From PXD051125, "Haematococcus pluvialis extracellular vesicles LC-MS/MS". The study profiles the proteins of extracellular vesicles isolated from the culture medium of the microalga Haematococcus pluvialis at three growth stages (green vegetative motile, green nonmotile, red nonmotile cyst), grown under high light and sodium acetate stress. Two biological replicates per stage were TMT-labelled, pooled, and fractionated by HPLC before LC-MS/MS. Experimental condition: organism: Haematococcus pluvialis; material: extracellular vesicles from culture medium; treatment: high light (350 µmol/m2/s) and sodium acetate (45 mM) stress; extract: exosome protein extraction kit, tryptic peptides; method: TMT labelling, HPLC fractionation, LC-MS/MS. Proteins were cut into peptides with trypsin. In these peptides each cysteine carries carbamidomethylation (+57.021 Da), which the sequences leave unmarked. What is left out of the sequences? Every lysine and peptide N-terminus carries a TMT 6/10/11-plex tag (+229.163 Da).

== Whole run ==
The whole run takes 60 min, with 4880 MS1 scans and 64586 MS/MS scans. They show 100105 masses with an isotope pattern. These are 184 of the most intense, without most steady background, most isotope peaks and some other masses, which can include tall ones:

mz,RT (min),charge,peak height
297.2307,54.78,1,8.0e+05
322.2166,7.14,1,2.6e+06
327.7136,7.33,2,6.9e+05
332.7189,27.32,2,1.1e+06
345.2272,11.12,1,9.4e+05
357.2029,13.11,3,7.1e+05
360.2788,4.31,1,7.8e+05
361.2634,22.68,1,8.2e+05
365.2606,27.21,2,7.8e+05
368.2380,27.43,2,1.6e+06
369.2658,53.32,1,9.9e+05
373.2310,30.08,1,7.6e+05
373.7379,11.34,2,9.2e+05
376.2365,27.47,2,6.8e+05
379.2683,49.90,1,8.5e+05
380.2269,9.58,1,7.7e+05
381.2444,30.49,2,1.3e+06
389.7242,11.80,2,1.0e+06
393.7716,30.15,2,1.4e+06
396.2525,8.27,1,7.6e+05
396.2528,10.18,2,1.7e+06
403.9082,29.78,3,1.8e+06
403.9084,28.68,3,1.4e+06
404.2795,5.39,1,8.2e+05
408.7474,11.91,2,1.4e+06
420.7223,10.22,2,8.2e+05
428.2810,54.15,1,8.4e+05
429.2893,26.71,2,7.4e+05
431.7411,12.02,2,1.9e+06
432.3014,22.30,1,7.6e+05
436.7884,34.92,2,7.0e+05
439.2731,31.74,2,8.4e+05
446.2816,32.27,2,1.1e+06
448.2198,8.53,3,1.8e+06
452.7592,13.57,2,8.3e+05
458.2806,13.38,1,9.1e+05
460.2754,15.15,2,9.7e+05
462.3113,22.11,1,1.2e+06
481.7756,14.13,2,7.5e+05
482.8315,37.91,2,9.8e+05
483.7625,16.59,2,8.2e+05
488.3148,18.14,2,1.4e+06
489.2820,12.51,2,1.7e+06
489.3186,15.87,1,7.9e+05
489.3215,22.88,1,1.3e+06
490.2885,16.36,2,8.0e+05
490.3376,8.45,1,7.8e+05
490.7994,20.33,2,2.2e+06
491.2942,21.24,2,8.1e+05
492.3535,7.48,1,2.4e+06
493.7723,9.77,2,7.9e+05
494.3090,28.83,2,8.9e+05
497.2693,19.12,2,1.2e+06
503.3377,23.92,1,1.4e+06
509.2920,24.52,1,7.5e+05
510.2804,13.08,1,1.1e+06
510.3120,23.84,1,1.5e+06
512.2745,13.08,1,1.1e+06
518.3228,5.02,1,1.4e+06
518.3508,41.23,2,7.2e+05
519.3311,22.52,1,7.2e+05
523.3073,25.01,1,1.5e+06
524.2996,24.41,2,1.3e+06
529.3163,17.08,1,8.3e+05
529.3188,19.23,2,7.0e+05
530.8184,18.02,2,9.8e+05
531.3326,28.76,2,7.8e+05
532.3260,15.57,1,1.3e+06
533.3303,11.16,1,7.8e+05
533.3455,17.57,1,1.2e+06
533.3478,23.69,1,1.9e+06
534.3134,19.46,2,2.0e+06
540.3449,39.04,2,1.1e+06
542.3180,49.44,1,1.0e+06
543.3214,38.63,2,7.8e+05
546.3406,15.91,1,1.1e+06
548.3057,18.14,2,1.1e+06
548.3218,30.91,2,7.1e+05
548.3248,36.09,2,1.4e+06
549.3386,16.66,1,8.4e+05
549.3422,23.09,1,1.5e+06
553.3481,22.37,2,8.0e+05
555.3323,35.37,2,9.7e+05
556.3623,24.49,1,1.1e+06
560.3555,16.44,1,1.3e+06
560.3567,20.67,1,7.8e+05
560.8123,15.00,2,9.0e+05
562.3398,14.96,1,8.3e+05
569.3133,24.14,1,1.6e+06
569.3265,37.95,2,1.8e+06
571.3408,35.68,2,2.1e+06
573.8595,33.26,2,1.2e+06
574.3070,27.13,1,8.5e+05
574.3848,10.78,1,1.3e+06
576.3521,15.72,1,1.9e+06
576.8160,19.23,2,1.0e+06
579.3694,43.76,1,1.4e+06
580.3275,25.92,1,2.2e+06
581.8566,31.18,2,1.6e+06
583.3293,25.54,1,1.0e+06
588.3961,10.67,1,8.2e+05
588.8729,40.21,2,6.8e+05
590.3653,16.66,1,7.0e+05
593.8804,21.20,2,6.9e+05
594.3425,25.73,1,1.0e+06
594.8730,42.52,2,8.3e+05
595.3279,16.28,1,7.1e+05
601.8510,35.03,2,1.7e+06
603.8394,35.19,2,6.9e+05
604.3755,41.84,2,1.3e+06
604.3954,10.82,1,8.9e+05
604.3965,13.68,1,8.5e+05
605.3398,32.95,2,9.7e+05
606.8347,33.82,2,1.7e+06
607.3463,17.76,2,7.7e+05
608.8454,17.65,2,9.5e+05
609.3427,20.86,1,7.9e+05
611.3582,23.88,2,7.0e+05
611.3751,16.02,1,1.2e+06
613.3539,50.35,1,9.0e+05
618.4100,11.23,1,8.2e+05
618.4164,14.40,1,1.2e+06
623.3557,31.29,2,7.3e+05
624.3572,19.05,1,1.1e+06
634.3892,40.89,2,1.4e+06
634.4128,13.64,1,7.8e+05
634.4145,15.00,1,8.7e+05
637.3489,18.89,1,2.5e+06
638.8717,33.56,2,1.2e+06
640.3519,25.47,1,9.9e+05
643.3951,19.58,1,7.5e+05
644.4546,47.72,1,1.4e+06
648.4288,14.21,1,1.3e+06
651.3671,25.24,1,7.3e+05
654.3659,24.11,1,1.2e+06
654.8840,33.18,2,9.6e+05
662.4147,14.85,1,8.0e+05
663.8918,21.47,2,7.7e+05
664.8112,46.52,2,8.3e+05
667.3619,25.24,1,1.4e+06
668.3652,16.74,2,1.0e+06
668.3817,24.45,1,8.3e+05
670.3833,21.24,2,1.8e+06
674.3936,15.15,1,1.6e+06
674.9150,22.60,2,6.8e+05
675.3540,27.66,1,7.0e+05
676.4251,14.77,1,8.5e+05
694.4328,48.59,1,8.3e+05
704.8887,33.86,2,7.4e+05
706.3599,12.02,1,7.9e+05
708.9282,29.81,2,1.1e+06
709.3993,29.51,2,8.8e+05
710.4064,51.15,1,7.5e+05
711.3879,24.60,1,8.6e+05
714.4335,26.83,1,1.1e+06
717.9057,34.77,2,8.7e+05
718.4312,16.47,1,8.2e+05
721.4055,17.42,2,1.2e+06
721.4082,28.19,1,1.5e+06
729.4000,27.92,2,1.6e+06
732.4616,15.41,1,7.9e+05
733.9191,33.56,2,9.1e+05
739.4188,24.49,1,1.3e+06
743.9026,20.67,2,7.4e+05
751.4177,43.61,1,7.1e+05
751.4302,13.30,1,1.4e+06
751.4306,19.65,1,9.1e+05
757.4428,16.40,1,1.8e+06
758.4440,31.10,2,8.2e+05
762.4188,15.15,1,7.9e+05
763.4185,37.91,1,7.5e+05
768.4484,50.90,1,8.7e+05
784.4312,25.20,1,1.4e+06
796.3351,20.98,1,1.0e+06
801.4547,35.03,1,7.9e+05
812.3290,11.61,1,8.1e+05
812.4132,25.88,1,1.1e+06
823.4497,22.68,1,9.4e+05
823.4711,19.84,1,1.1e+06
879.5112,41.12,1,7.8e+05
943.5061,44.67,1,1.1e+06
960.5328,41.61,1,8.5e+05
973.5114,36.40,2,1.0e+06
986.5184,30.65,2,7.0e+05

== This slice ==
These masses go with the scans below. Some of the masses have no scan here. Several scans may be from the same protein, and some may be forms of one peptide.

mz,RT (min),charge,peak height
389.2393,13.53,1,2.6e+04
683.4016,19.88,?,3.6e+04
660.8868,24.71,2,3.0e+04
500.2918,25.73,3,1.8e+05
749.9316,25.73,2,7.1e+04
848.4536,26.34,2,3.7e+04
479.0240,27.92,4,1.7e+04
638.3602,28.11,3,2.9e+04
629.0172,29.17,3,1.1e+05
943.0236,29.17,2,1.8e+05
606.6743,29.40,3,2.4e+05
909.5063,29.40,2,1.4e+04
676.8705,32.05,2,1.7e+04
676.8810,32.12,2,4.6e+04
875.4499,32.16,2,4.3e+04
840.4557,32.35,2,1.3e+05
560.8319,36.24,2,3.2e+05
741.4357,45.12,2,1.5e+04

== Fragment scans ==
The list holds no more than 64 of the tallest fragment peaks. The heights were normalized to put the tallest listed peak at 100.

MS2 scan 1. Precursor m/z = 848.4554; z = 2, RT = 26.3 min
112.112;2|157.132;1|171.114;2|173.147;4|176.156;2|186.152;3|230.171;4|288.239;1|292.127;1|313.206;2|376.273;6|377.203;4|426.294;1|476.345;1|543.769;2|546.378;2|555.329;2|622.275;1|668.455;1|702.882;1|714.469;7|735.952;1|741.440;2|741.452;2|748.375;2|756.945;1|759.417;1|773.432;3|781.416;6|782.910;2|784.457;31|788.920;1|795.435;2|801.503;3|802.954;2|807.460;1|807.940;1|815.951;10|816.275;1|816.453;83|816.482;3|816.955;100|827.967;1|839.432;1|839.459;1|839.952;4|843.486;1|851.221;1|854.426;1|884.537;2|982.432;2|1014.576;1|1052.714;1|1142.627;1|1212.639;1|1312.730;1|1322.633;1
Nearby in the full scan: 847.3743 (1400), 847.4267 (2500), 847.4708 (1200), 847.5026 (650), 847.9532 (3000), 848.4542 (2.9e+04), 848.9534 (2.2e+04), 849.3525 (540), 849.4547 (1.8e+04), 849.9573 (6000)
Plausible peptides:
  M(ox)LEEM(ox)SPAAVK | 90%
Protein: protein disulfide-isomerase (HaLaN_25898, A0A699ZX91, Haematococcus lacustris)
Labelled peaks: 816.955 (precursor-64(2+) isotope) | 816.453 (precursor-64(2+)) | 714.469 (y5) | 376.273 (y1) | 230.171 (whole tag) | 377.203 (b1) | 839.952 (precursor-17(2+)) | 801.503 (y6) | 982.432 (b6) | 884.537 (y7-64) | 546.378 (y3) | 748.375 (b4) | 555.329 (b3-64) | 1142.627 (y9-64) | 839.459 (precursor-18(2+))

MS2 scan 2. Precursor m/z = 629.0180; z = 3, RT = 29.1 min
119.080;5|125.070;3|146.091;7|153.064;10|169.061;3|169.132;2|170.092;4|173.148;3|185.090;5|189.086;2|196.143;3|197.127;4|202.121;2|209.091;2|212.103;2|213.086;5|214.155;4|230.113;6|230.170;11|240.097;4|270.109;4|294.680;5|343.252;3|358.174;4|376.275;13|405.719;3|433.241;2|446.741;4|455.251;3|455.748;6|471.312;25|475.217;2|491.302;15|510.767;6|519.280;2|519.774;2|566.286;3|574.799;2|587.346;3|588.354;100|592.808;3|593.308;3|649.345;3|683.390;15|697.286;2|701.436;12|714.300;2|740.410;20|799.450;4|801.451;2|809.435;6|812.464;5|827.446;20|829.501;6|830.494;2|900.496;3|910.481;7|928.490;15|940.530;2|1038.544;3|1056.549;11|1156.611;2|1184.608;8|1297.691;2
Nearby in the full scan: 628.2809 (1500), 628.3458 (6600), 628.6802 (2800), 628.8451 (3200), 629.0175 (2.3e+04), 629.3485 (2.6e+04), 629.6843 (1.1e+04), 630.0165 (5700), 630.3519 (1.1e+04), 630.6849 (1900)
Plausible peptides:
  IQPDGSTQQLPDK | 99%
Protein: Prolyl endopeptidase (HaLaN_17547, A0A699ZLG8, Haematococcus lacustris)
Labelled peaks: 588.354 (y3) | 471.312 (b2) | 827.446 (b6) | 740.410 (b5) | 928.490 (b7) | 491.302 (y2) | 683.390 (b4) | 376.275 (y1) | 701.436 (y4) | 230.170 (whole tag) | 1056.549 (b8) | 1184.608 (b9) | 910.481 (b7-18) | 230.113 (int(TQ)) | 809.435 (b6-18) | 829.501 (y5) | 185.090 (int(PD-28)) | 294.680 (y3(2+)) | 213.086 (int(PD)) | 812.464 (y5-17) | 799.450 (a6) | 358.174 (int(TQQ)) | 270.109 (int(PDG)) | 900.496 (a7) | 343.252 (b1) | 1038.544 (b8-18) | 1156.611 (a9) | 212.103 (int(TQ-18)) | 189.086 (int(ST)) | 1297.691 (b10) | 940.530 (y6-17)

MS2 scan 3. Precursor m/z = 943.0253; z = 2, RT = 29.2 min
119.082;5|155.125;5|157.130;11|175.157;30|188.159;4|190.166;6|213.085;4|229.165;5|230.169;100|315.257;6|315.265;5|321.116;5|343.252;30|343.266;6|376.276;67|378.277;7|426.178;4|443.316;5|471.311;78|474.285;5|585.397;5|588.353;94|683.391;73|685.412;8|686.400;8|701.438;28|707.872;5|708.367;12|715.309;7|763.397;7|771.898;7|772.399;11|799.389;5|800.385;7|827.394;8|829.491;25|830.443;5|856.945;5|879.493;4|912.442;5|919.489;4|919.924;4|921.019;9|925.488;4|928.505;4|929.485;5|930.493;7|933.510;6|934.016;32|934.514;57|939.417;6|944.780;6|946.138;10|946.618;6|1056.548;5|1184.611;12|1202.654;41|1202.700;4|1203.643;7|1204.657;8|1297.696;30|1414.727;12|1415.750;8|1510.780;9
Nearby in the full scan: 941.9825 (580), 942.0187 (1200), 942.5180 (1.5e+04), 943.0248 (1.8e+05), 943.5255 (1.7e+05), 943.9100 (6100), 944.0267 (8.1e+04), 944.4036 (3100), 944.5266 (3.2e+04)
The same neutral mass as scan 2, in a different charge state and at about the same time. Shared peaks include that scan's b7, b8, b9, b10, y1, y3, y4 and y5.
Plausible peptides:
  IQPDGSTQQLPDK | 99%
Protein: Prolyl endopeptidase (HaLaN_17547, A0A699ZLG8, Haematococcus lacustris)
Labelled peaks: 230.169 (whole tag) | 588.353 (y3) | 471.311 (b2) | 683.391 (b4) | 376.276 (y1) | 934.514 (precursor-17(2+)) | 1202.654 (y9) | 934.016 (precursor-18(2+)) | 1297.696 (b10) | 343.252 (b1) | 701.438 (y4) | 829.491 (y5) | 1184.611 (b9) | 1414.727 (y11) | 772.399 (y12(2+) isotope) | 771.898 (y12(2+)) | 763.397 (y12-17(2+)) | 315.257 (a1) | 707.872 (y11(2+)) | 1056.548 (b8) | 443.316 (a2) | 213.085 (int(PD)) | 928.505 (b7)

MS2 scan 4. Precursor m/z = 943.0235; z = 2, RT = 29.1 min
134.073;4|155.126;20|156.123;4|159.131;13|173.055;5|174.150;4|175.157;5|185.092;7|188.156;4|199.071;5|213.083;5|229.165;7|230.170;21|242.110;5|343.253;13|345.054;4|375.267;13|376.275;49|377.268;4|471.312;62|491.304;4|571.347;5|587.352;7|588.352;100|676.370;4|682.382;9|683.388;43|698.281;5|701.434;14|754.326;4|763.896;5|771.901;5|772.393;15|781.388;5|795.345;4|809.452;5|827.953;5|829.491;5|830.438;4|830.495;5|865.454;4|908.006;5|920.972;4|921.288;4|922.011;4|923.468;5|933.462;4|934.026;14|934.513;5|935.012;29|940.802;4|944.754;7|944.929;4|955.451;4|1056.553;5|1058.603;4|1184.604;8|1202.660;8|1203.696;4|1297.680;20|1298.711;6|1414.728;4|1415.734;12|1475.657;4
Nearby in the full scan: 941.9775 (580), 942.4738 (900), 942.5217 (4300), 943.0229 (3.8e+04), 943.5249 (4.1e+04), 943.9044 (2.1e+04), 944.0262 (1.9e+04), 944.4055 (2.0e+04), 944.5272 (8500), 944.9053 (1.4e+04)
The same neutral mass as scan 2, in a different charge state and at about the same time. Shared peaks include scan 2's b8, b9, b10, y1, y2, y3, y4 and y5.
Plausible peptides:
  IQPDGSTQQLPDK | 99%
Protein: Prolyl endopeptidase (HaLaN_17547, A0A699ZLG8, Haematococcus lacustris)
Labelled peaks: 588.352 (y3) | 471.312 (b2) | 376.275 (y1) | 683.388 (b4) | 230.170 (whole tag) | 1297.680 (b10) | 701.434 (y4) | 934.026 (precursor-18(2+)) | 343.253 (b1) | 1202.660 (y9) | 1184.604 (b9) | 1056.553 (b8) | 771.901 (y12(2+)) | 934.513 (precursor-17(2+)) | 173.055 (int(DG)) | 829.491 (y5) | 1058.603 (y7) | 491.304 (y2) | 1414.728 (y11)

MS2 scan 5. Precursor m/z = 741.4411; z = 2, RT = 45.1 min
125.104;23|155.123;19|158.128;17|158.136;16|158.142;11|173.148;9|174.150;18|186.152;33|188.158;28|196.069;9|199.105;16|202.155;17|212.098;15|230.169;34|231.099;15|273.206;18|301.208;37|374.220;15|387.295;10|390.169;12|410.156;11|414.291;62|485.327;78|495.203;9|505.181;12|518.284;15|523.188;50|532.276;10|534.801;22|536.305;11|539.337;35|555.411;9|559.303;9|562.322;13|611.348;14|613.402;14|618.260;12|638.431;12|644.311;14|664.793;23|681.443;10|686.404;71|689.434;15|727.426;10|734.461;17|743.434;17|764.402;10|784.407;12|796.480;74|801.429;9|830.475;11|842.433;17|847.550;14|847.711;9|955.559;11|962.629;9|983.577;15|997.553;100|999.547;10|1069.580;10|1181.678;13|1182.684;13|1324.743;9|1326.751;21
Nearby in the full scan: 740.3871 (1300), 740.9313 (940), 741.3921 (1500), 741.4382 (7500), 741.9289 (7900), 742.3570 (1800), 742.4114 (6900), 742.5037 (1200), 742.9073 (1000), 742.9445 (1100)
Plausible peptides:
  ALAPVDFYK | 99%
Protein: Uncharacterized protein (HaLaN_26341, A0A6A0A605, Haematococcus lacustris)
Labelled peaks: 997.553 (y6) | 485.327 (b3) | 796.480 (b6) | 686.404 (y3) | 414.291 (b2) | 301.208 (b1) | 539.337 (y2) | 230.169 (whole tag) | 534.801 (y7(2+)) | 1182.684 (y8 isotope) | 1181.678 (y8) | 784.407 (y4-17) | 681.443 (b5) | 801.429 (y4)

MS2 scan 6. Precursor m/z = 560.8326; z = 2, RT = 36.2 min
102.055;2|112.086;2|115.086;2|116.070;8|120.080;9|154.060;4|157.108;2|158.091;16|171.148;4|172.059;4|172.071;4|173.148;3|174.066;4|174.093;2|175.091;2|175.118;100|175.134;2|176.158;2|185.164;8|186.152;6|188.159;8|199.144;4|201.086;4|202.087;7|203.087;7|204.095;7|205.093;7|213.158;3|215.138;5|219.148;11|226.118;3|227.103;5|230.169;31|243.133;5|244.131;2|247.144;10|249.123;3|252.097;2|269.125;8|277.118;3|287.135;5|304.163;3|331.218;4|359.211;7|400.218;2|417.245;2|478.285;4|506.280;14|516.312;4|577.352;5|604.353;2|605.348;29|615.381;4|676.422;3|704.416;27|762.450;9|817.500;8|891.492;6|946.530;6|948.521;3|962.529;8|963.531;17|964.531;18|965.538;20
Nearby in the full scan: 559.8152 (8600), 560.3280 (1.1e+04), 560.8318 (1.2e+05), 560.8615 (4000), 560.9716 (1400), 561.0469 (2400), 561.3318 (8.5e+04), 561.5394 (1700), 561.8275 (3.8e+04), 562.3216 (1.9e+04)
Plausible peptides:
  EFVVIER | 99%
Protein: S1 motif domain-containing protein (HaLaN_01984, A0A699YJZ6, Haematococcus lacustris)
Labelled peaks: 175.118 (y1) | 230.169 (whole tag) | 605.348 (b3) | 704.416 (b4) | 158.091 (y1-17) | 506.280 (b2) | 219.148 (int(FV-28)) | 247.144 (int(FV)) | 762.450 (y6) | 120.080 (imm(F)) | 817.500 (b5) | 185.164 (int(VI-28)) | 359.211 (b1) | 577.352 (a3) | 215.138 (int(IE-28)) | 243.133 (int(IE)) | 287.135 (y2-17) | 615.381 (y5) | 199.144 (int(VV)) | 331.218 (a1) | 171.148 (int(VV-28)) | 478.285 (a2) | 516.312 (y4) | 213.158 (int(VI)) | 676.422 (a4) | 304.163 (y2) | 417.245 (y3) | 112.086 (imm(R-17)) | 400.218 (y3-17) | 102.055 (imm(E)) | 157.108 (y1-18)

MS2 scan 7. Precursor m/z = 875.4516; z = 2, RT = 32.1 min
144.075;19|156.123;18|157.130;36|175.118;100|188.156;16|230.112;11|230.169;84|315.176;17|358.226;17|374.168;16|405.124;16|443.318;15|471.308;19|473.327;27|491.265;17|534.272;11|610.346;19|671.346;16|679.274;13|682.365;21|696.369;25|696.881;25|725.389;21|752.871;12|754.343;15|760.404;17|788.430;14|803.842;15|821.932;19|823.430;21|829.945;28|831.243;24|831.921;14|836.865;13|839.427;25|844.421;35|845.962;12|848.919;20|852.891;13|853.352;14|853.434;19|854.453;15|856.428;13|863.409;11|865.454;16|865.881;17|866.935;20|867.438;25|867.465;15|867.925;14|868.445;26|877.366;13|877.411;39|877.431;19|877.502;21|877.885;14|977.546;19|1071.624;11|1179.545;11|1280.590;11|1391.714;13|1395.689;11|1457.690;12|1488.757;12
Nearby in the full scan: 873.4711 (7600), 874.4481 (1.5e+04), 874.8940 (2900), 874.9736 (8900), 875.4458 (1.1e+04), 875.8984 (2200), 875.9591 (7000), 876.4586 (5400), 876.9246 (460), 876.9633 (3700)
Plausible peptides:
  QLTSEVLAQCDTR | 99%
Protein: Prolyl endopeptidase (HaLaN_17547, A0A699ZLG8, Haematococcus lacustris)
Labelled peaks: 175.118 (y1) | 230.169 (whole tag) | 867.438 (precursor-17(2+) isotope) | 866.935 (precursor-17(2+)) | 471.308 (b2) | 358.226 (b1) | 374.168 (y3-17) | 443.318 (a2) | 788.430 (b5) | 679.274 (y5) | 1457.690 (b11-17) | 863.409 (y7) | 1071.624 (b8)

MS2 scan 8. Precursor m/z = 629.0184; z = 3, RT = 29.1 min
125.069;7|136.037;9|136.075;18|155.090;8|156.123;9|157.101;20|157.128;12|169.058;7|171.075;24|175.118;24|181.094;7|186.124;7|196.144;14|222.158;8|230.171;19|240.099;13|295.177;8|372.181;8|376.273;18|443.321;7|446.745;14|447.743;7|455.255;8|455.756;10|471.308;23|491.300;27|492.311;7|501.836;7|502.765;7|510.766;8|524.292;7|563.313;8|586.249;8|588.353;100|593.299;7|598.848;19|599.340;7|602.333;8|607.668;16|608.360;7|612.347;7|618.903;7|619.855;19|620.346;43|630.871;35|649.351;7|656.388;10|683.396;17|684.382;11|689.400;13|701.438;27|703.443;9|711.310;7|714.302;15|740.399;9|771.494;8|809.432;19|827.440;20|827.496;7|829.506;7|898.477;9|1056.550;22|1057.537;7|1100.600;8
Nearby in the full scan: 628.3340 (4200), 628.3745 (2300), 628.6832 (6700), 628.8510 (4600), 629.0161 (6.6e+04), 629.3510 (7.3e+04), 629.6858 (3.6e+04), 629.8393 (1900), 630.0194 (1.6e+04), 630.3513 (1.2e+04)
Same neutral mass as scan 4, at another charge and at about the same time. Shared peaks include that scan's b2, b4, b8, y1, y2, y3, y4 and y5.
Plausible peptides:
  IQPDGSTQQLPDK | 99%
Protein: Prolyl endopeptidase (HaLaN_17547, A0A699ZLG8, Haematococcus lacustris)
Labelled peaks: 588.353 (y3) | 491.300 (y2) | 701.438 (y4) | 471.308 (b2) | 1056.550 (b8) | 827.440 (b6) | 230.171 (whole tag) | 809.432 (b6-18) | 376.273 (y1) | 683.396 (b4) | 740.399 (b5) | 829.506 (y5) | 443.321 (a2)

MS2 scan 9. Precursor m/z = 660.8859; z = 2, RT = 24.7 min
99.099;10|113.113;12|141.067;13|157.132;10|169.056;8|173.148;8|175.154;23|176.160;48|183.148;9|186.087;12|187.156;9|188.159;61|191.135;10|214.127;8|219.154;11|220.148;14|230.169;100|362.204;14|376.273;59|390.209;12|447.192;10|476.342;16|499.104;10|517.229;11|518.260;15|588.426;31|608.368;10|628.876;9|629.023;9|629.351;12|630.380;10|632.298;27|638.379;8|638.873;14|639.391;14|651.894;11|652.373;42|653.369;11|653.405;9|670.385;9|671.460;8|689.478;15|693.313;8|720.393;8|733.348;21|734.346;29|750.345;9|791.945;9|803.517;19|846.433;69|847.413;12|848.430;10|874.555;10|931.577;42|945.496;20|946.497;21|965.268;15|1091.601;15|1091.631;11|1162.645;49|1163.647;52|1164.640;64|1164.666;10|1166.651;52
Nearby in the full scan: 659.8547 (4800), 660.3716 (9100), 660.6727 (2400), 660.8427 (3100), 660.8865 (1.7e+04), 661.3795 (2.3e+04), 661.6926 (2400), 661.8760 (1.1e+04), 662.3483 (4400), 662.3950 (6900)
Plausible peptides:
  CGANTLVK | 99%
Protein: phosphoribosylanthranilate isomerase (HaLaN_10813, A0A699Z5Y8, Haematococcus lacustris)
Labelled peaks: 230.169 (whole tag) | 846.433 (b6) | 376.273 (y1) | 652.373 (precursor-17(2+)) | 931.577 (y7) | 588.426 (y3) | 632.298 (b4) | 733.348 (b5) | 946.497 (b7 isotope) | 945.496 (b7) | 803.517 (y5) | 518.260 (b3) | 689.478 (y4) | 362.204 (a1) | 874.555 (y6) | 671.460 (y4-18)

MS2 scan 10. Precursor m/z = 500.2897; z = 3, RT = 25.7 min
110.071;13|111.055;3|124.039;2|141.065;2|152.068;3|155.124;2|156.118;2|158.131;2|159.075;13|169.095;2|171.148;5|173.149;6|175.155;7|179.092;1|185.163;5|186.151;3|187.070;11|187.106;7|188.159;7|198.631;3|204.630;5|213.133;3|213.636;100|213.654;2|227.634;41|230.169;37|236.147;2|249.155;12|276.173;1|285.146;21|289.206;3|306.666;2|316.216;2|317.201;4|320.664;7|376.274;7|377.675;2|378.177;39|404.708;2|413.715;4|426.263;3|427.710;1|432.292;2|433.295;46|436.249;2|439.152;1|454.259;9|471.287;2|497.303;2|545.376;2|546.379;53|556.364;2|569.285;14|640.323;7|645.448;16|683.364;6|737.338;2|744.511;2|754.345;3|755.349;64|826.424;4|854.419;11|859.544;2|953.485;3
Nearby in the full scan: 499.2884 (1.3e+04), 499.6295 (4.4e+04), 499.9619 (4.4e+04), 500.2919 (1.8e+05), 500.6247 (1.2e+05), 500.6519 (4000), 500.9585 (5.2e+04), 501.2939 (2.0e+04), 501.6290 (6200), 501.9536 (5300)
Plausible peptides:
  SHDADVVLGK | 99%
Protein: protein disulfide-isomerase (HaLaN_25898, A0A699ZX91, Haematococcus lacustris)
Labelled peaks: 755.349 (b5) | 546.379 (y3) | 433.295 (y2) | 227.634 (b2(2+)) | 378.177 (b5(2+)) | 230.169 (whole tag) | 285.146 (b3(2+)) | 645.448 (y4) | 569.285 (b3) | 159.075 (int(DA-28)) | 110.071 (imm(H)) | 854.419 (b6) | 187.070 (int(DA)) | 454.259 (b2) | 320.664 (b4(2+)) | 640.323 (b4) | 376.274 (y1) | 826.424 (a6) | 317.201 (b1) | 426.263 (a2) | 953.485 (b7) | 289.206 (a1) | 737.338 (b5-18) | 859.544 (y6) | 744.511 (y5) | 436.249 (b2-18) | 439.152 (int(HDAD)) | 427.710 (b6(2+))

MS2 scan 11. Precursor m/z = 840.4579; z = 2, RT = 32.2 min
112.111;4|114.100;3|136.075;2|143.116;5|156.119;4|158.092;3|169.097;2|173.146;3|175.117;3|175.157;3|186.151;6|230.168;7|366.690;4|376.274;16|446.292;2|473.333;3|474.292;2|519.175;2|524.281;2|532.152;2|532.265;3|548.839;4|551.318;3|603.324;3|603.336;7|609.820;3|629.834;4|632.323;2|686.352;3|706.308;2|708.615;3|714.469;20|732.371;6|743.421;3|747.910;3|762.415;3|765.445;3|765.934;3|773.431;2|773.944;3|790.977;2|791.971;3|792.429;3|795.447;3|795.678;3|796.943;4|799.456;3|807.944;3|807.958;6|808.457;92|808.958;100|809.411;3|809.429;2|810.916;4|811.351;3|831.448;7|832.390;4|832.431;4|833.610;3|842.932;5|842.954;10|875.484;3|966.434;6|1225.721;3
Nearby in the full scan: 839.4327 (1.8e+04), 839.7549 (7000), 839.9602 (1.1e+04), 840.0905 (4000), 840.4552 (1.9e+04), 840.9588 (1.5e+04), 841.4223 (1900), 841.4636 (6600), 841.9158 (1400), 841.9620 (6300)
Relative to scan 1, the neutral mass is about 16.00 Da lighter. Shared peaks include scan 1's y1 and y5. Shifted by that mass: scan 1's b4 to 732.371, b6 to 966.434.
Plausible peptides:
  MLEEM(ox)SPAAVK | 90%
Protein: protein disulfide-isomerase (HaLaN_25898, A0A699ZX91, Haematococcus lacustris)
Labelled peaks: 808.958 (precursor-64(2+) isotope) | 808.457 (precursor-64(2+)) | 714.469 (y5) | 376.274 (y1) | 831.448 (precursor-18(2+)) | 230.168 (whole tag) | 603.336 (b3) | 732.371 (b4) | 966.434 (b6) | 446.292 (a2) | 474.292 (b2)

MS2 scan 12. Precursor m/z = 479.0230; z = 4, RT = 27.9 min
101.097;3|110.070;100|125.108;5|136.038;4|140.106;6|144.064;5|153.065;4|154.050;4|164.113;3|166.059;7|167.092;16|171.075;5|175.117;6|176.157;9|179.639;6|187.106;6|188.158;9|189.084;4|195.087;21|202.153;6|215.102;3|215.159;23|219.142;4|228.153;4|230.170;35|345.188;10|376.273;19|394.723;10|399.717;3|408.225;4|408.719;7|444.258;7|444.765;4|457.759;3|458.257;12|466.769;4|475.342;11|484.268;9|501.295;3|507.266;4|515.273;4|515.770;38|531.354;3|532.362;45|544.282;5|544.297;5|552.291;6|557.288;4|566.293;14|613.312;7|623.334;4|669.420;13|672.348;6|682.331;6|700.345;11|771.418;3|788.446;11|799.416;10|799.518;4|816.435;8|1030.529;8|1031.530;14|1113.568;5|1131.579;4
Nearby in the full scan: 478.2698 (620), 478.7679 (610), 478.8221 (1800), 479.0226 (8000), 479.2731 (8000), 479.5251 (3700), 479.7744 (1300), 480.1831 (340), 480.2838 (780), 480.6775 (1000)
Plausible peptides:
  RDESVVDTLHGVK | 99%
Protein: Prolyl endopeptidase (HaLaN_17547, A0A699ZLG8, Haematococcus lacustris)
Labelled peaks: 110.070 (imm(H)) | 532.362 (y3) | 515.770 (b7(2+)) | 230.170 (whole tag) | 195.087 (int(HG)) | 376.273 (y1) | 167.092 (int(HG-28)) | 566.293 (b8(2+)) | 669.420 (y4) | 458.257 (b6(2+)) | 475.342 (y2) | 700.345 (b4-17) | 788.446 (a5) | 799.416 (b5-17) | 484.268 (b2-17) | 1030.529 (b7) | 816.435 (b5) | 408.719 (b5(2+)) | 613.312 (b3-17) | 187.106 (int(SV)) | 1113.568 (b8-18) | 557.288 (b8-18(2+)) | 1131.579 (b8) | 215.102 (int(VD)) | 399.717 (b5-18(2+)) | 501.295 (b2)

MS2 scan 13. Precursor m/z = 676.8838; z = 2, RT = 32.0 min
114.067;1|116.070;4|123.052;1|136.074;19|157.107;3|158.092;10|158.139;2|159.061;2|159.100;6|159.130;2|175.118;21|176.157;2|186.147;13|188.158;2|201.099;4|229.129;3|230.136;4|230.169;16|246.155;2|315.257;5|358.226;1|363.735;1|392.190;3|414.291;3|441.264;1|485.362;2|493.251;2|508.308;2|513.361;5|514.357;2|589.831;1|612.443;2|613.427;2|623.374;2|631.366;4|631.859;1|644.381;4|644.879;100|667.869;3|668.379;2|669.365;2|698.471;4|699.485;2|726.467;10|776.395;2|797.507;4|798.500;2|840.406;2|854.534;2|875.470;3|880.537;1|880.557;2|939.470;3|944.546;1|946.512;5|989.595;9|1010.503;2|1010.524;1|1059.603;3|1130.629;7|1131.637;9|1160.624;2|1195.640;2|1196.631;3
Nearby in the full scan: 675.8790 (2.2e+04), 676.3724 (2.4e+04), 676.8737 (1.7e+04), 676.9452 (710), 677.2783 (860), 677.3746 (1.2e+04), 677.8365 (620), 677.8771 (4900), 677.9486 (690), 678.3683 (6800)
Plausible peptides:
  LAVVNAM(ox)YAR | 99%
Protein: Small ribosomal subunit protein uS7c (rps7, A0A2K9YRK8, Haematococcus lacustris)
Labelled peaks: 644.879 (precursor-64(2+)) | 175.118 (y1) | 136.074 (imm(Y)) | 230.169 (whole tag) | 158.092 (y1-17) | 726.467 (b5) | 946.512 (y9-64) | 513.361 (b3) | 315.257 (a1) | 797.507 (b6) | 698.471 (a5) | 392.190 (y3-17) | 414.291 (b2) | 875.470 (y8-64) | 939.470 (y8) | 229.129 (y2-17) | 157.107 (y1-18) | 667.869 (precursor-18(2+)) | 840.406 (y7) | 1010.503 (y9) | 1160.624 (b9-18) | 668.379 (precursor-17(2+)) | 246.155 (y2) | 485.362 (a3) | 944.546 (b7)

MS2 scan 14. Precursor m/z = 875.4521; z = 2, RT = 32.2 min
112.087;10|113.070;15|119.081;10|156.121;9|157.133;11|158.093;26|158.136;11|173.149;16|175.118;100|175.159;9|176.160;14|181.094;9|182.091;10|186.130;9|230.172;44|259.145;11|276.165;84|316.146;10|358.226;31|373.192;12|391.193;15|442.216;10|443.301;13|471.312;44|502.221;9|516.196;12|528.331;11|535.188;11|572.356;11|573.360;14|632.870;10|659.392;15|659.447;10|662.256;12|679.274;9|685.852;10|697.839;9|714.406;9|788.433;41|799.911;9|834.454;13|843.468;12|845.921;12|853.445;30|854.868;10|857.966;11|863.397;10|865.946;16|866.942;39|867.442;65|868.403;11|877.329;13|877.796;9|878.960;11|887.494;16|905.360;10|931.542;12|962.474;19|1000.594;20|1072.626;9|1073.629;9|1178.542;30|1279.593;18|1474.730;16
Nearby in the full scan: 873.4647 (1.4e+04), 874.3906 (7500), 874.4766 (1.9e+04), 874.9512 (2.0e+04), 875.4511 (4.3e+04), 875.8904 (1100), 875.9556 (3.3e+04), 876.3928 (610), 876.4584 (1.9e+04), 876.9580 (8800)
Same precursor as scan 7 and at about the same time. Recurring here: scan 7's b1, b2, b5, y1, y5 and y7.
Plausible peptides:
  QLTSEVLAQCDTR | 99%
Protein: Prolyl endopeptidase (HaLaN_17547, A0A699ZLG8, Haematococcus lacustris)
Labelled peaks: 175.118 (y1) | 276.165 (y2) | 867.442 (precursor-17(2+) isotope) | 471.312 (b2) | 788.433 (b5) | 866.942 (precursor-17(2+)) | 358.226 (b1) | 1178.542 (y10) | 158.093 (y1-17) | 1000.594 (b7) | 962.474 (y8) | 1279.593 (y11) | 1474.730 (b11) | 887.494 (b6) | 391.193 (y3) | 659.392 (b4) | 662.256 (y5-17) | 259.145 (y2-17) | 572.356 (b3) | 112.087 (imm(R-17)) | 863.397 (y7) | 679.274 (y5)

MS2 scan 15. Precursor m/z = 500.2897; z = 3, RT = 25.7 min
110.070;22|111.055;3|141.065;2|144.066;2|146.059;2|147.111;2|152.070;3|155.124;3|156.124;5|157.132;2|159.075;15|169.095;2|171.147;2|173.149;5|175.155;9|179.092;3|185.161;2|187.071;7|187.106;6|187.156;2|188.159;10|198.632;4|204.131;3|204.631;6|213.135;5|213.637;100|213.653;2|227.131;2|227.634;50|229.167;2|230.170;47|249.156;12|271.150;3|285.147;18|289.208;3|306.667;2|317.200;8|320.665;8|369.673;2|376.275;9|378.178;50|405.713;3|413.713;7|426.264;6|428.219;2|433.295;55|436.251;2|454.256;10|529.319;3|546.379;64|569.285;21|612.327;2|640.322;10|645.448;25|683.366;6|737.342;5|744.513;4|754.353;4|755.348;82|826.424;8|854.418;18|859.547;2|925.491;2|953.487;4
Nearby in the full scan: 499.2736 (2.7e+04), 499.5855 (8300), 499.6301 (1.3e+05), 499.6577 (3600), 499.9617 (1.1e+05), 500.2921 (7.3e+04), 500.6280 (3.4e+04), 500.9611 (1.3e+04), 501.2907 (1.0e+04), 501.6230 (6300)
Same precursor as scan 10 and at about the same time. The peaks in common include scan 10's b6, b7, y1, y2, y3, y4, y5 and y6.
Plausible peptides:
  SHDADVVLGK | 99%
Protein: protein disulfide-isomerase (HaLaN_25898, A0A699ZX91, Haematococcus lacustris)
Labelled peaks: 755.348 (b5) | 546.379 (y3) | 433.295 (y2) | 227.634 (b2(2+)) | 378.178 (b5(2+)) | 230.170 (whole tag) | 645.448 (y4) | 110.070 (imm(H)) | 569.285 (b3) | 285.147 (b3(2+)) | 854.418 (b6) | 159.075 (int(DA-28)) | 454.256 (b2) | 640.322 (b4) | 376.275 (y1) | 320.665 (b4(2+)) | 826.424 (a6) | 317.200 (b1) | 187.071 (int(DA)) | 426.264 (a2) | 737.342 (b5-18) | 953.487 (b7) | 744.513 (y5) | 289.208 (a1) | 612.327 (a4) | 925.491 (a7) | 436.251 (b2-18) | 859.547 (y6)

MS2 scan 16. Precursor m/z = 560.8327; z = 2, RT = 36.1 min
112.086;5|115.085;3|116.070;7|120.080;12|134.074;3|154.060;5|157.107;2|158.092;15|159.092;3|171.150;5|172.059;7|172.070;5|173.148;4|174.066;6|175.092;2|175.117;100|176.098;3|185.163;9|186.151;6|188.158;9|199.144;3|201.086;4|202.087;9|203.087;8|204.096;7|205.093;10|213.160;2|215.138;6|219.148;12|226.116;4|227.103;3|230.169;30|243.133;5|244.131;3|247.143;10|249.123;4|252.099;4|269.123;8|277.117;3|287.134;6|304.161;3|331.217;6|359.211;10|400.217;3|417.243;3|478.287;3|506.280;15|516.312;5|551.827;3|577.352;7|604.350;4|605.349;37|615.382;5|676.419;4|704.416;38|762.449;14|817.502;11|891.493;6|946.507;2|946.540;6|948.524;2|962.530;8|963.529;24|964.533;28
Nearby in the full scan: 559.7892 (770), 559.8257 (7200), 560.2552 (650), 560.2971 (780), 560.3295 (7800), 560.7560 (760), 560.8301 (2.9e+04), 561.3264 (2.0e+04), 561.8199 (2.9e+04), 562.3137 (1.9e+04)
Same precursor as scan 6 and at about the same time. Shared peaks include that scan's b4, b5, y1, y2, y3, y4, y5 and y6.
Plausible peptides:
  EFVVIER | 99%
Protein: S1 motif domain-containing protein (HaLaN_01984, A0A699YJZ6, Haematococcus lacustris)
Labelled peaks: 175.117 (y1) | 704.416 (b4) | 605.349 (b3) | 230.169 (whole tag) | 158.092 (y1-17) | 506.280 (b2) | 762.449 (y6) | 120.080 (imm(F)) | 219.148 (int(FV-28)) | 817.502 (b5) | 359.211 (b1) | 247.143 (int(FV)) | 185.163 (int(VI-28)) | 577.352 (a3) | 331.217 (a1) | 946.540 (b6) | 287.134 (y2-17) | 215.138 (int(IE-28)) | 615.382 (y5) | 516.312 (y4) | 112.086 (imm(R-17)) | 171.150 (int(VV-28)) | 243.133 (int(IE)) | 676.419 (a4) | 478.287 (a2) | 304.161 (y2) | 199.144 (int(VV)) | 400.217 (y3-17) | 417.243 (y3) | 551.827 (precursor-18(2+)) | 213.160 (int(VI)) | 157.107 (y1-18)

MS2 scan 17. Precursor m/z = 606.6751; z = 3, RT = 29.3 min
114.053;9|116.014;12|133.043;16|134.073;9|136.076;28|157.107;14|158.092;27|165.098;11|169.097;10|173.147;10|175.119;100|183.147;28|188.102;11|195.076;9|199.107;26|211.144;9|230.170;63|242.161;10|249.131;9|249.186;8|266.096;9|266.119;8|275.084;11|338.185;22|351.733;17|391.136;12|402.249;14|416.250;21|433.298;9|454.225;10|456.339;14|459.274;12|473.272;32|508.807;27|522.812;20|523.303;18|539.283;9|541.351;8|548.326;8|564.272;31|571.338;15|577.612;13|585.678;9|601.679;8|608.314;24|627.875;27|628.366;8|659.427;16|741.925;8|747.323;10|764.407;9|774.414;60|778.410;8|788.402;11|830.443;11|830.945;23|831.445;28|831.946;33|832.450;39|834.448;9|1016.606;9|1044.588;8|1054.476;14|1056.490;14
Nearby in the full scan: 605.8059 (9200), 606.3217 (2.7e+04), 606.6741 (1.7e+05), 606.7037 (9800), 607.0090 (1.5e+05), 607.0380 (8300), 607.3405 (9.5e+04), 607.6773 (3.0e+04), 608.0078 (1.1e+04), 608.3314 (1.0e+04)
Plausible peptides:
  KDENVPLPEYR | 99%
Protein: 30S ribosomal protein 3, chloroplastic (HaLaN_05385, A0A699YLD0, Haematococcus lacustris)
Labelled peaks: 175.119 (y1) | 230.170 (whole tag) | 774.414 (y6) | 473.272 (b4(2+)) | 564.272 (y4) | 136.076 (imm(Y)) | 158.092 (y1-17) | 627.875 (b7(2+)) | 338.185 (y2) | 416.250 (b3(2+)) | 522.812 (b5(2+)) | 351.733 (b2(2+)) | 571.338 (b6(2+)) | 157.107 (y1-18)

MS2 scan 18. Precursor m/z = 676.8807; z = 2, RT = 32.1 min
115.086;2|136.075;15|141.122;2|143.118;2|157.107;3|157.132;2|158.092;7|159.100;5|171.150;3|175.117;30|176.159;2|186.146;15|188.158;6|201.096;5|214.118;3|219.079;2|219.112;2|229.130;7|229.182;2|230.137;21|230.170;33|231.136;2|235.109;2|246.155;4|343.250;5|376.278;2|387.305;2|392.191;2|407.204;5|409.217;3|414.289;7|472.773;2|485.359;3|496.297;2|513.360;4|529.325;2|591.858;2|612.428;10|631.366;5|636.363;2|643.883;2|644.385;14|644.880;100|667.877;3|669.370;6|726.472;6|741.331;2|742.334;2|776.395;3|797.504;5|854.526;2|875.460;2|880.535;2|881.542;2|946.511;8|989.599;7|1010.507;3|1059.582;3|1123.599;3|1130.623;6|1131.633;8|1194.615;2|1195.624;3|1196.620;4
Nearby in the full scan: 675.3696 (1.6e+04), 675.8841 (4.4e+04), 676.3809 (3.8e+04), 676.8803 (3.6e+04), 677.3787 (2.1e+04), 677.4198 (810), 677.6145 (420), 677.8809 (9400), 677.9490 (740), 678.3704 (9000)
The same precursor as scan 13 and at about the same time. Recurring here: scan 13's b2, b3, b5, b6, y1, y2 and y9.
Plausible peptides:
  LAVVNAM(ox)YAR | 99%
Protein: Small ribosomal subunit protein uS7c (rps7, A0A2K9YRK8, Haematococcus lacustris)
Labelled peaks: 644.880 (precursor-64(2+)) | 230.170 (whole tag) | 175.117 (y1) | 136.075 (imm(Y)) | 612.428 (b4) | 946.511 (y9-64) | 158.092 (y1-17) | 414.289 (b2) | 229.130 (y2-17) | 726.472 (b5) | 797.504 (b6) | 343.250 (b1) | 513.360 (b3) | 246.155 (y2) | 409.217 (y3) | 157.107 (y1-18) | 667.877 (precursor-18(2+)) | 485.359 (a3) | 1010.507 (y9) | 741.331 (y6) | 881.542 (b7-64 isotope) | 880.535 (b7-64) | 392.191 (y3-17)

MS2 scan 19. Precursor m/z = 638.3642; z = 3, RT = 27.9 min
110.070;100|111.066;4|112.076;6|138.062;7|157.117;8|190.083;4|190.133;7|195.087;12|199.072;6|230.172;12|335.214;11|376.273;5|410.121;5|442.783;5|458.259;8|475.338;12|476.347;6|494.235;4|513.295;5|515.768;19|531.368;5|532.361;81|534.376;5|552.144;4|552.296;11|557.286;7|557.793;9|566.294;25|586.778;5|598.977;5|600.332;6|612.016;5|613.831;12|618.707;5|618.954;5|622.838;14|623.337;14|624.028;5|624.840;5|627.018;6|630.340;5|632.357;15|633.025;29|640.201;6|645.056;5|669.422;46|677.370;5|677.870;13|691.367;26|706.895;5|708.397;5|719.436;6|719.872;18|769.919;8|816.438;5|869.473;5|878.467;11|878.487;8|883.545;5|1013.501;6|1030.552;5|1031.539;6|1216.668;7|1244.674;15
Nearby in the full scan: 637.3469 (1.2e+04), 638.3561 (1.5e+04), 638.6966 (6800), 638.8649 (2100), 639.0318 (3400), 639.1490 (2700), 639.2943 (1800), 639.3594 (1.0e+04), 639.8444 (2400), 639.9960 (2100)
The same neutral mass as scan 12, at another charge and at about the same time. The peaks in common include scan 12's b6(2+), b7, b7(2+), b8(2+), y1, y2, y3 and y4.
Plausible peptides:
  RDESVVDTLHGVK | 99%
Protein: Prolyl endopeptidase (HaLaN_17547, A0A699ZLG8, Haematococcus lacustris)
Labelled peaks: 110.070 (imm(H)) | 532.361 (y3) | 669.422 (y4) | 691.367 (b10(2+)) | 566.294 (b8(2+)) | 515.768 (b7(2+)) | 719.872 (b11(2+)) | 632.357 (precursor-18(3+)) | 1244.674 (b9) | 623.337 (b9(2+) isotope) | 622.838 (b9(2+)) | 475.338 (y2) | 195.087 (int(HG)) | 613.831 (b9-18(2+)) | 335.214 (y4(2+)) | 557.793 (b8-17(2+)) | 458.259 (b6(2+)) | 557.286 (b8-18(2+)) | 1216.668 (a9) | 1013.501 (b7-17) | 630.340 (b3) | 376.273 (y1) | 706.895 (y11(2+)) | 883.545 (y6) | 816.438 (b5) | 1030.552 (b7)

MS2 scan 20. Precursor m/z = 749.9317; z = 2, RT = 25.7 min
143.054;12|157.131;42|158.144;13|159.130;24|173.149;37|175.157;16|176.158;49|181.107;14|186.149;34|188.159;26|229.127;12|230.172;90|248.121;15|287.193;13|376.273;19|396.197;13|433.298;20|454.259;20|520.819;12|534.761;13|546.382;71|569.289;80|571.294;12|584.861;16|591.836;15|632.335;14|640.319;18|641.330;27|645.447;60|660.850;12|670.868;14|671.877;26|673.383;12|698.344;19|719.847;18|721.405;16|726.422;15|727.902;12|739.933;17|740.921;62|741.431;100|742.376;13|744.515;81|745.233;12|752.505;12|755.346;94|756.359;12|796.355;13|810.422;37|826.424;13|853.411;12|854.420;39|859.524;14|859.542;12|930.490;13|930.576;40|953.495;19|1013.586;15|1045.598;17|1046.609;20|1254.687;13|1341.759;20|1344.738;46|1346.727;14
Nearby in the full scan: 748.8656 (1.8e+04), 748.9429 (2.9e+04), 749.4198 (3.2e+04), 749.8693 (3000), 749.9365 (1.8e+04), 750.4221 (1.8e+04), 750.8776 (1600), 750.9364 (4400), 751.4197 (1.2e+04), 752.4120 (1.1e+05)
Same neutral mass as scan 10, in a different charge state and at about the same time. The peaks in common include that scan's b6, b7, y1, y2, y3, y4, y5 and y6.
Plausible peptides:
  SHDADVVLGK | 99%
Protein: protein disulfide-isomerase (HaLaN_25898, A0A699ZX91, Haematococcus lacustris)
Labelled peaks: 741.431 (precursor-17(2+)) | 755.346 (b5) | 230.172 (whole tag) | 744.515 (y5) | 569.289 (b3) | 546.382 (y3) | 740.921 (precursor-18(2+)) | 645.447 (y4) | 930.576 (y7) | 854.420 (b6) | 454.259 (b2) | 433.298 (y2) | 1046.609 (y8 isotope) | 376.273 (y1) | 953.495 (b7) | 640.319 (b4) | 1045.598 (y8) | 591.836 (y9(2+)) | 826.424 (a6) | 859.542 (y6)

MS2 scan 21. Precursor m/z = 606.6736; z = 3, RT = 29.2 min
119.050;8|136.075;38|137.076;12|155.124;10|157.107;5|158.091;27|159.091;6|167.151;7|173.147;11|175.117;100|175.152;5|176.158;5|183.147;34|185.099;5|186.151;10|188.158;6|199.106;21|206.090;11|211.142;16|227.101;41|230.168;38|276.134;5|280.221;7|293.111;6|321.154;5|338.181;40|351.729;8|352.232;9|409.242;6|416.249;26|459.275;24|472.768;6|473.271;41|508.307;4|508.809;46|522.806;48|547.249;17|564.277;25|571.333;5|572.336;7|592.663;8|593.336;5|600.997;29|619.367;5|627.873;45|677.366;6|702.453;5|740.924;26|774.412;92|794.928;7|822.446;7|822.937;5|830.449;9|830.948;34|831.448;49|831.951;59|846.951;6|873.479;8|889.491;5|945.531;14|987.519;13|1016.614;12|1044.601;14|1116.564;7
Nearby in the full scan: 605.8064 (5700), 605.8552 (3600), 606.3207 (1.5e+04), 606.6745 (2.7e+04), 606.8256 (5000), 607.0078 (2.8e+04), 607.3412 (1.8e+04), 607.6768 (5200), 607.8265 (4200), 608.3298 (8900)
The same precursor as scan 17 and at about the same time. Recurring here: scan 17's b4(2+), b5(2+), b6(2+), b7(2+), y1, y2, y4 and y6.
Plausible peptides:
  KDENVPLPEYR | 99%
Protein: 30S ribosomal protein 3, chloroplastic (HaLaN_05385, A0A699YLD0, Haematococcus lacustris)
Labelled peaks: 175.117 (y1) | 774.412 (y6) | 522.806 (b5(2+)) | 627.873 (b7(2+)) | 473.271 (b4(2+)) | 227.101 (int(PE)) | 338.181 (y2) | 136.075 (imm(Y)) | 230.168 (whole tag) | 183.147 (int(PL-28)) | 600.997 (precursor-17(3+)) | 158.091 (y1-17) | 740.924 (b9(2+)) | 416.249 (b3(2+)) | 564.277 (y4) | 199.106 (int(PE-28)) | 547.249 (y4-17) | 211.142 (int(PL)) | 945.531 (b4) | 1044.601 (b5) | 987.519 (y8) | 1016.614 (a5) | 351.729 (b2(2+)) | 873.479 (y7) | 822.446 (b10(2+)) | 1116.564 (y9) | 293.111 (int(EY)) | 677.366 (y5) | 619.367 (b7-17(2+)) | 321.154 (y2-17) | 157.107 (y1-18) | 571.333 (b6(2+)) | 702.453 (b2)

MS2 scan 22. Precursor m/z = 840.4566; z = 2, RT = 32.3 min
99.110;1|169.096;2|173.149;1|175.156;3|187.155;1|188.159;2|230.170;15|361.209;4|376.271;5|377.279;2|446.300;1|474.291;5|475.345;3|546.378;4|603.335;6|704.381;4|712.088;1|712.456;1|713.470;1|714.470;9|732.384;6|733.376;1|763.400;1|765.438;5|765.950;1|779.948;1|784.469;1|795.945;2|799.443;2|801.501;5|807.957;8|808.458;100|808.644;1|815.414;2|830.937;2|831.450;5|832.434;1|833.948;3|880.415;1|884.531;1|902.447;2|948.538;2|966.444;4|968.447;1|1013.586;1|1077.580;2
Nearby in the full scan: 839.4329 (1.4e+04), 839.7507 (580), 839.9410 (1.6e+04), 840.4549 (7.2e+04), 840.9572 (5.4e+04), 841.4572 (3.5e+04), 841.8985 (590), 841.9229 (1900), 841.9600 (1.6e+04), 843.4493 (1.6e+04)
The same precursor as scan 11 and at about the same time. The peaks in common include scan 11's b2, b3, b4, b6, y1 and y5.
Plausible peptides:
  MLEEM(ox)SPAAVK | 99%
Protein: protein disulfide-isomerase (HaLaN_25898, A0A699ZX91, Haematococcus lacustris)
Labelled peaks: 808.458 (precursor-64(2+)) | 230.170 (whole tag) | 714.470 (y5) | 732.384 (b4) | 603.335 (b3) | 831.450 (precursor-18(2+)) | 376.271 (y1) | 474.291 (b2) | 801.501 (y6) | 361.209 (b1) | 704.381 (a4) | 966.444 (b6) | 546.378 (y3) | 475.345 (y2) | 948.538 (y7) | 902.447 (b6-64) | 815.414 (b5-64) | 1077.580 (y8) | 446.300 (a2) | 784.469 (y6-17) | 1013.586 (y8-64)

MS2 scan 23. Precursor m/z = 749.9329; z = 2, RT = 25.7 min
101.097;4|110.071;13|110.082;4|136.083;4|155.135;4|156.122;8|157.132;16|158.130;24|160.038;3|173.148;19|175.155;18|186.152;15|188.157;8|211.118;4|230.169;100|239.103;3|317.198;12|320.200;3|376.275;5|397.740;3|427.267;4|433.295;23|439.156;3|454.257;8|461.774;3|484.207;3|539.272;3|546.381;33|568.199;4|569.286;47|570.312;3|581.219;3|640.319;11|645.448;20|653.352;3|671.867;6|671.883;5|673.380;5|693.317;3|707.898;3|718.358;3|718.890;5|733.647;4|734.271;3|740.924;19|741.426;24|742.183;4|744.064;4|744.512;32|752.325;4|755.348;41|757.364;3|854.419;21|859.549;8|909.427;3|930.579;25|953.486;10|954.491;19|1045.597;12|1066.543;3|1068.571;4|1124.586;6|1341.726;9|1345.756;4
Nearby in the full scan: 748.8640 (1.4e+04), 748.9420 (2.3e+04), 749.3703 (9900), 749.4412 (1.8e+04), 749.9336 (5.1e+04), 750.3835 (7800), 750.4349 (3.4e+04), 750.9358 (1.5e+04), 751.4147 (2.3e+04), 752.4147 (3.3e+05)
Same precursor as scan 20 and at about the same time. Recurring here: that scan's y1, y2, y3, y4, y5, y6, y7 and y8.
Plausible peptides:
  SHDADVVLGK | 99%
Protein: protein disulfide-isomerase (HaLaN_25898, A0A699ZX91, Haematococcus lacustris)
Labelled peaks: 230.169 (whole tag) | 569.286 (b3) | 755.348 (b5) | 546.381 (y3) | 744.512 (y5) | 930.579 (y7) | 741.426 (precursor-17(2+)) | 433.295 (y2) | 854.419 (b6) | 645.448 (y4) | 740.924 (precursor-18(2+)) | 110.071 (imm(H)) | 1045.597 (y8) | 317.198 (b1) | 640.319 (b4) | 953.486 (b7) | 454.257 (b2) | 859.549 (y6) | 376.275 (y1) | 439.156 (int(HDAD))

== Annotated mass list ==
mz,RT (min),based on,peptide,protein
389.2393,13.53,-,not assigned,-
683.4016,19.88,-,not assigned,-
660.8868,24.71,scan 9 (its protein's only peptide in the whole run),CGANTLVK,phosphoribosylanthranilate isomerase (A0A699Z5Y8) (rests on one peptide)
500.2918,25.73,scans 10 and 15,SHDADVVLGK,protein disulfide-isomerase (A0A699ZX91)
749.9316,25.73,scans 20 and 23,SHDADVVLGK,protein disulfide-isomerase (A0A699ZX91)
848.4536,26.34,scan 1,M(ox)LEEM(ox)SPAAVK,protein disulfide-isomerase (A0A699ZX91)
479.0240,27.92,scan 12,RDESVVDTLHGVK,Prolyl endopeptidase (A0A699ZLG8)
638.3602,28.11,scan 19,RDESVVDTLHGVK,Prolyl endopeptidase (A0A699ZLG8)
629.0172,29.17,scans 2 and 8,IQPDGSTQQLPDK,Prolyl endopeptidase (A0A699ZLG8)
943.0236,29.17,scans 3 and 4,IQPDGSTQQLPDK,Prolyl endopeptidase (A0A699ZLG8)
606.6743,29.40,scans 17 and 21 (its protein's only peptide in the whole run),KDENVPLPEYR,"30S ribosomal protein 3, chloroplastic (A0A699YLD0) (rests on one peptide)"
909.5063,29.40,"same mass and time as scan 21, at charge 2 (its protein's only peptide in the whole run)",KDENVPLPEYR,"30S ribosomal protein 3, chloroplastic (A0A699YLD0) (rests on one peptide)"
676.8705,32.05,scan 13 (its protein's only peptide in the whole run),LAVVNAM(ox)YAR,rps7 (rests on one peptide)
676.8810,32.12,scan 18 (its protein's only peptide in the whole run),LAVVNAM(ox)YAR,rps7 (rests on one peptide)
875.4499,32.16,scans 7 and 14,QLTSEVLAQCDTR,Prolyl endopeptidase (A0A699ZLG8)
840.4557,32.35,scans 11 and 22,MLEEM(ox)SPAAVK,protein disulfide-isomerase (A0A699ZX91)
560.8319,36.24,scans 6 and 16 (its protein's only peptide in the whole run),EFVVIER,S1 motif domain-containing protein (A0A699YJZ6) (rests on one peptide)
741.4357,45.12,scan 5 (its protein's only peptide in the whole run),ALAPVDFYK,Uncharacterized protein (A0A6A0A605) (rests on one peptide)

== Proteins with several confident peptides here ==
- Scans 1, 10, 11, 15, 20, 22 and 23: 2 peptides of protein disulfide-isomerase (HaLaN_25898, A0A699ZX91, Haematococcus lacustris). These scans cover residues 17-26 and 275-285 of its 438 residues.
- Scans 2, 3, 4, 7, 8, 12, 14 and 19: 3 peptides of Prolyl endopeptidase (HaLaN_17547, A0A699ZLG8, Haematococcus lacustris). These scans cover residues 20-32, 57-69 and 141-153 of its 174 residues.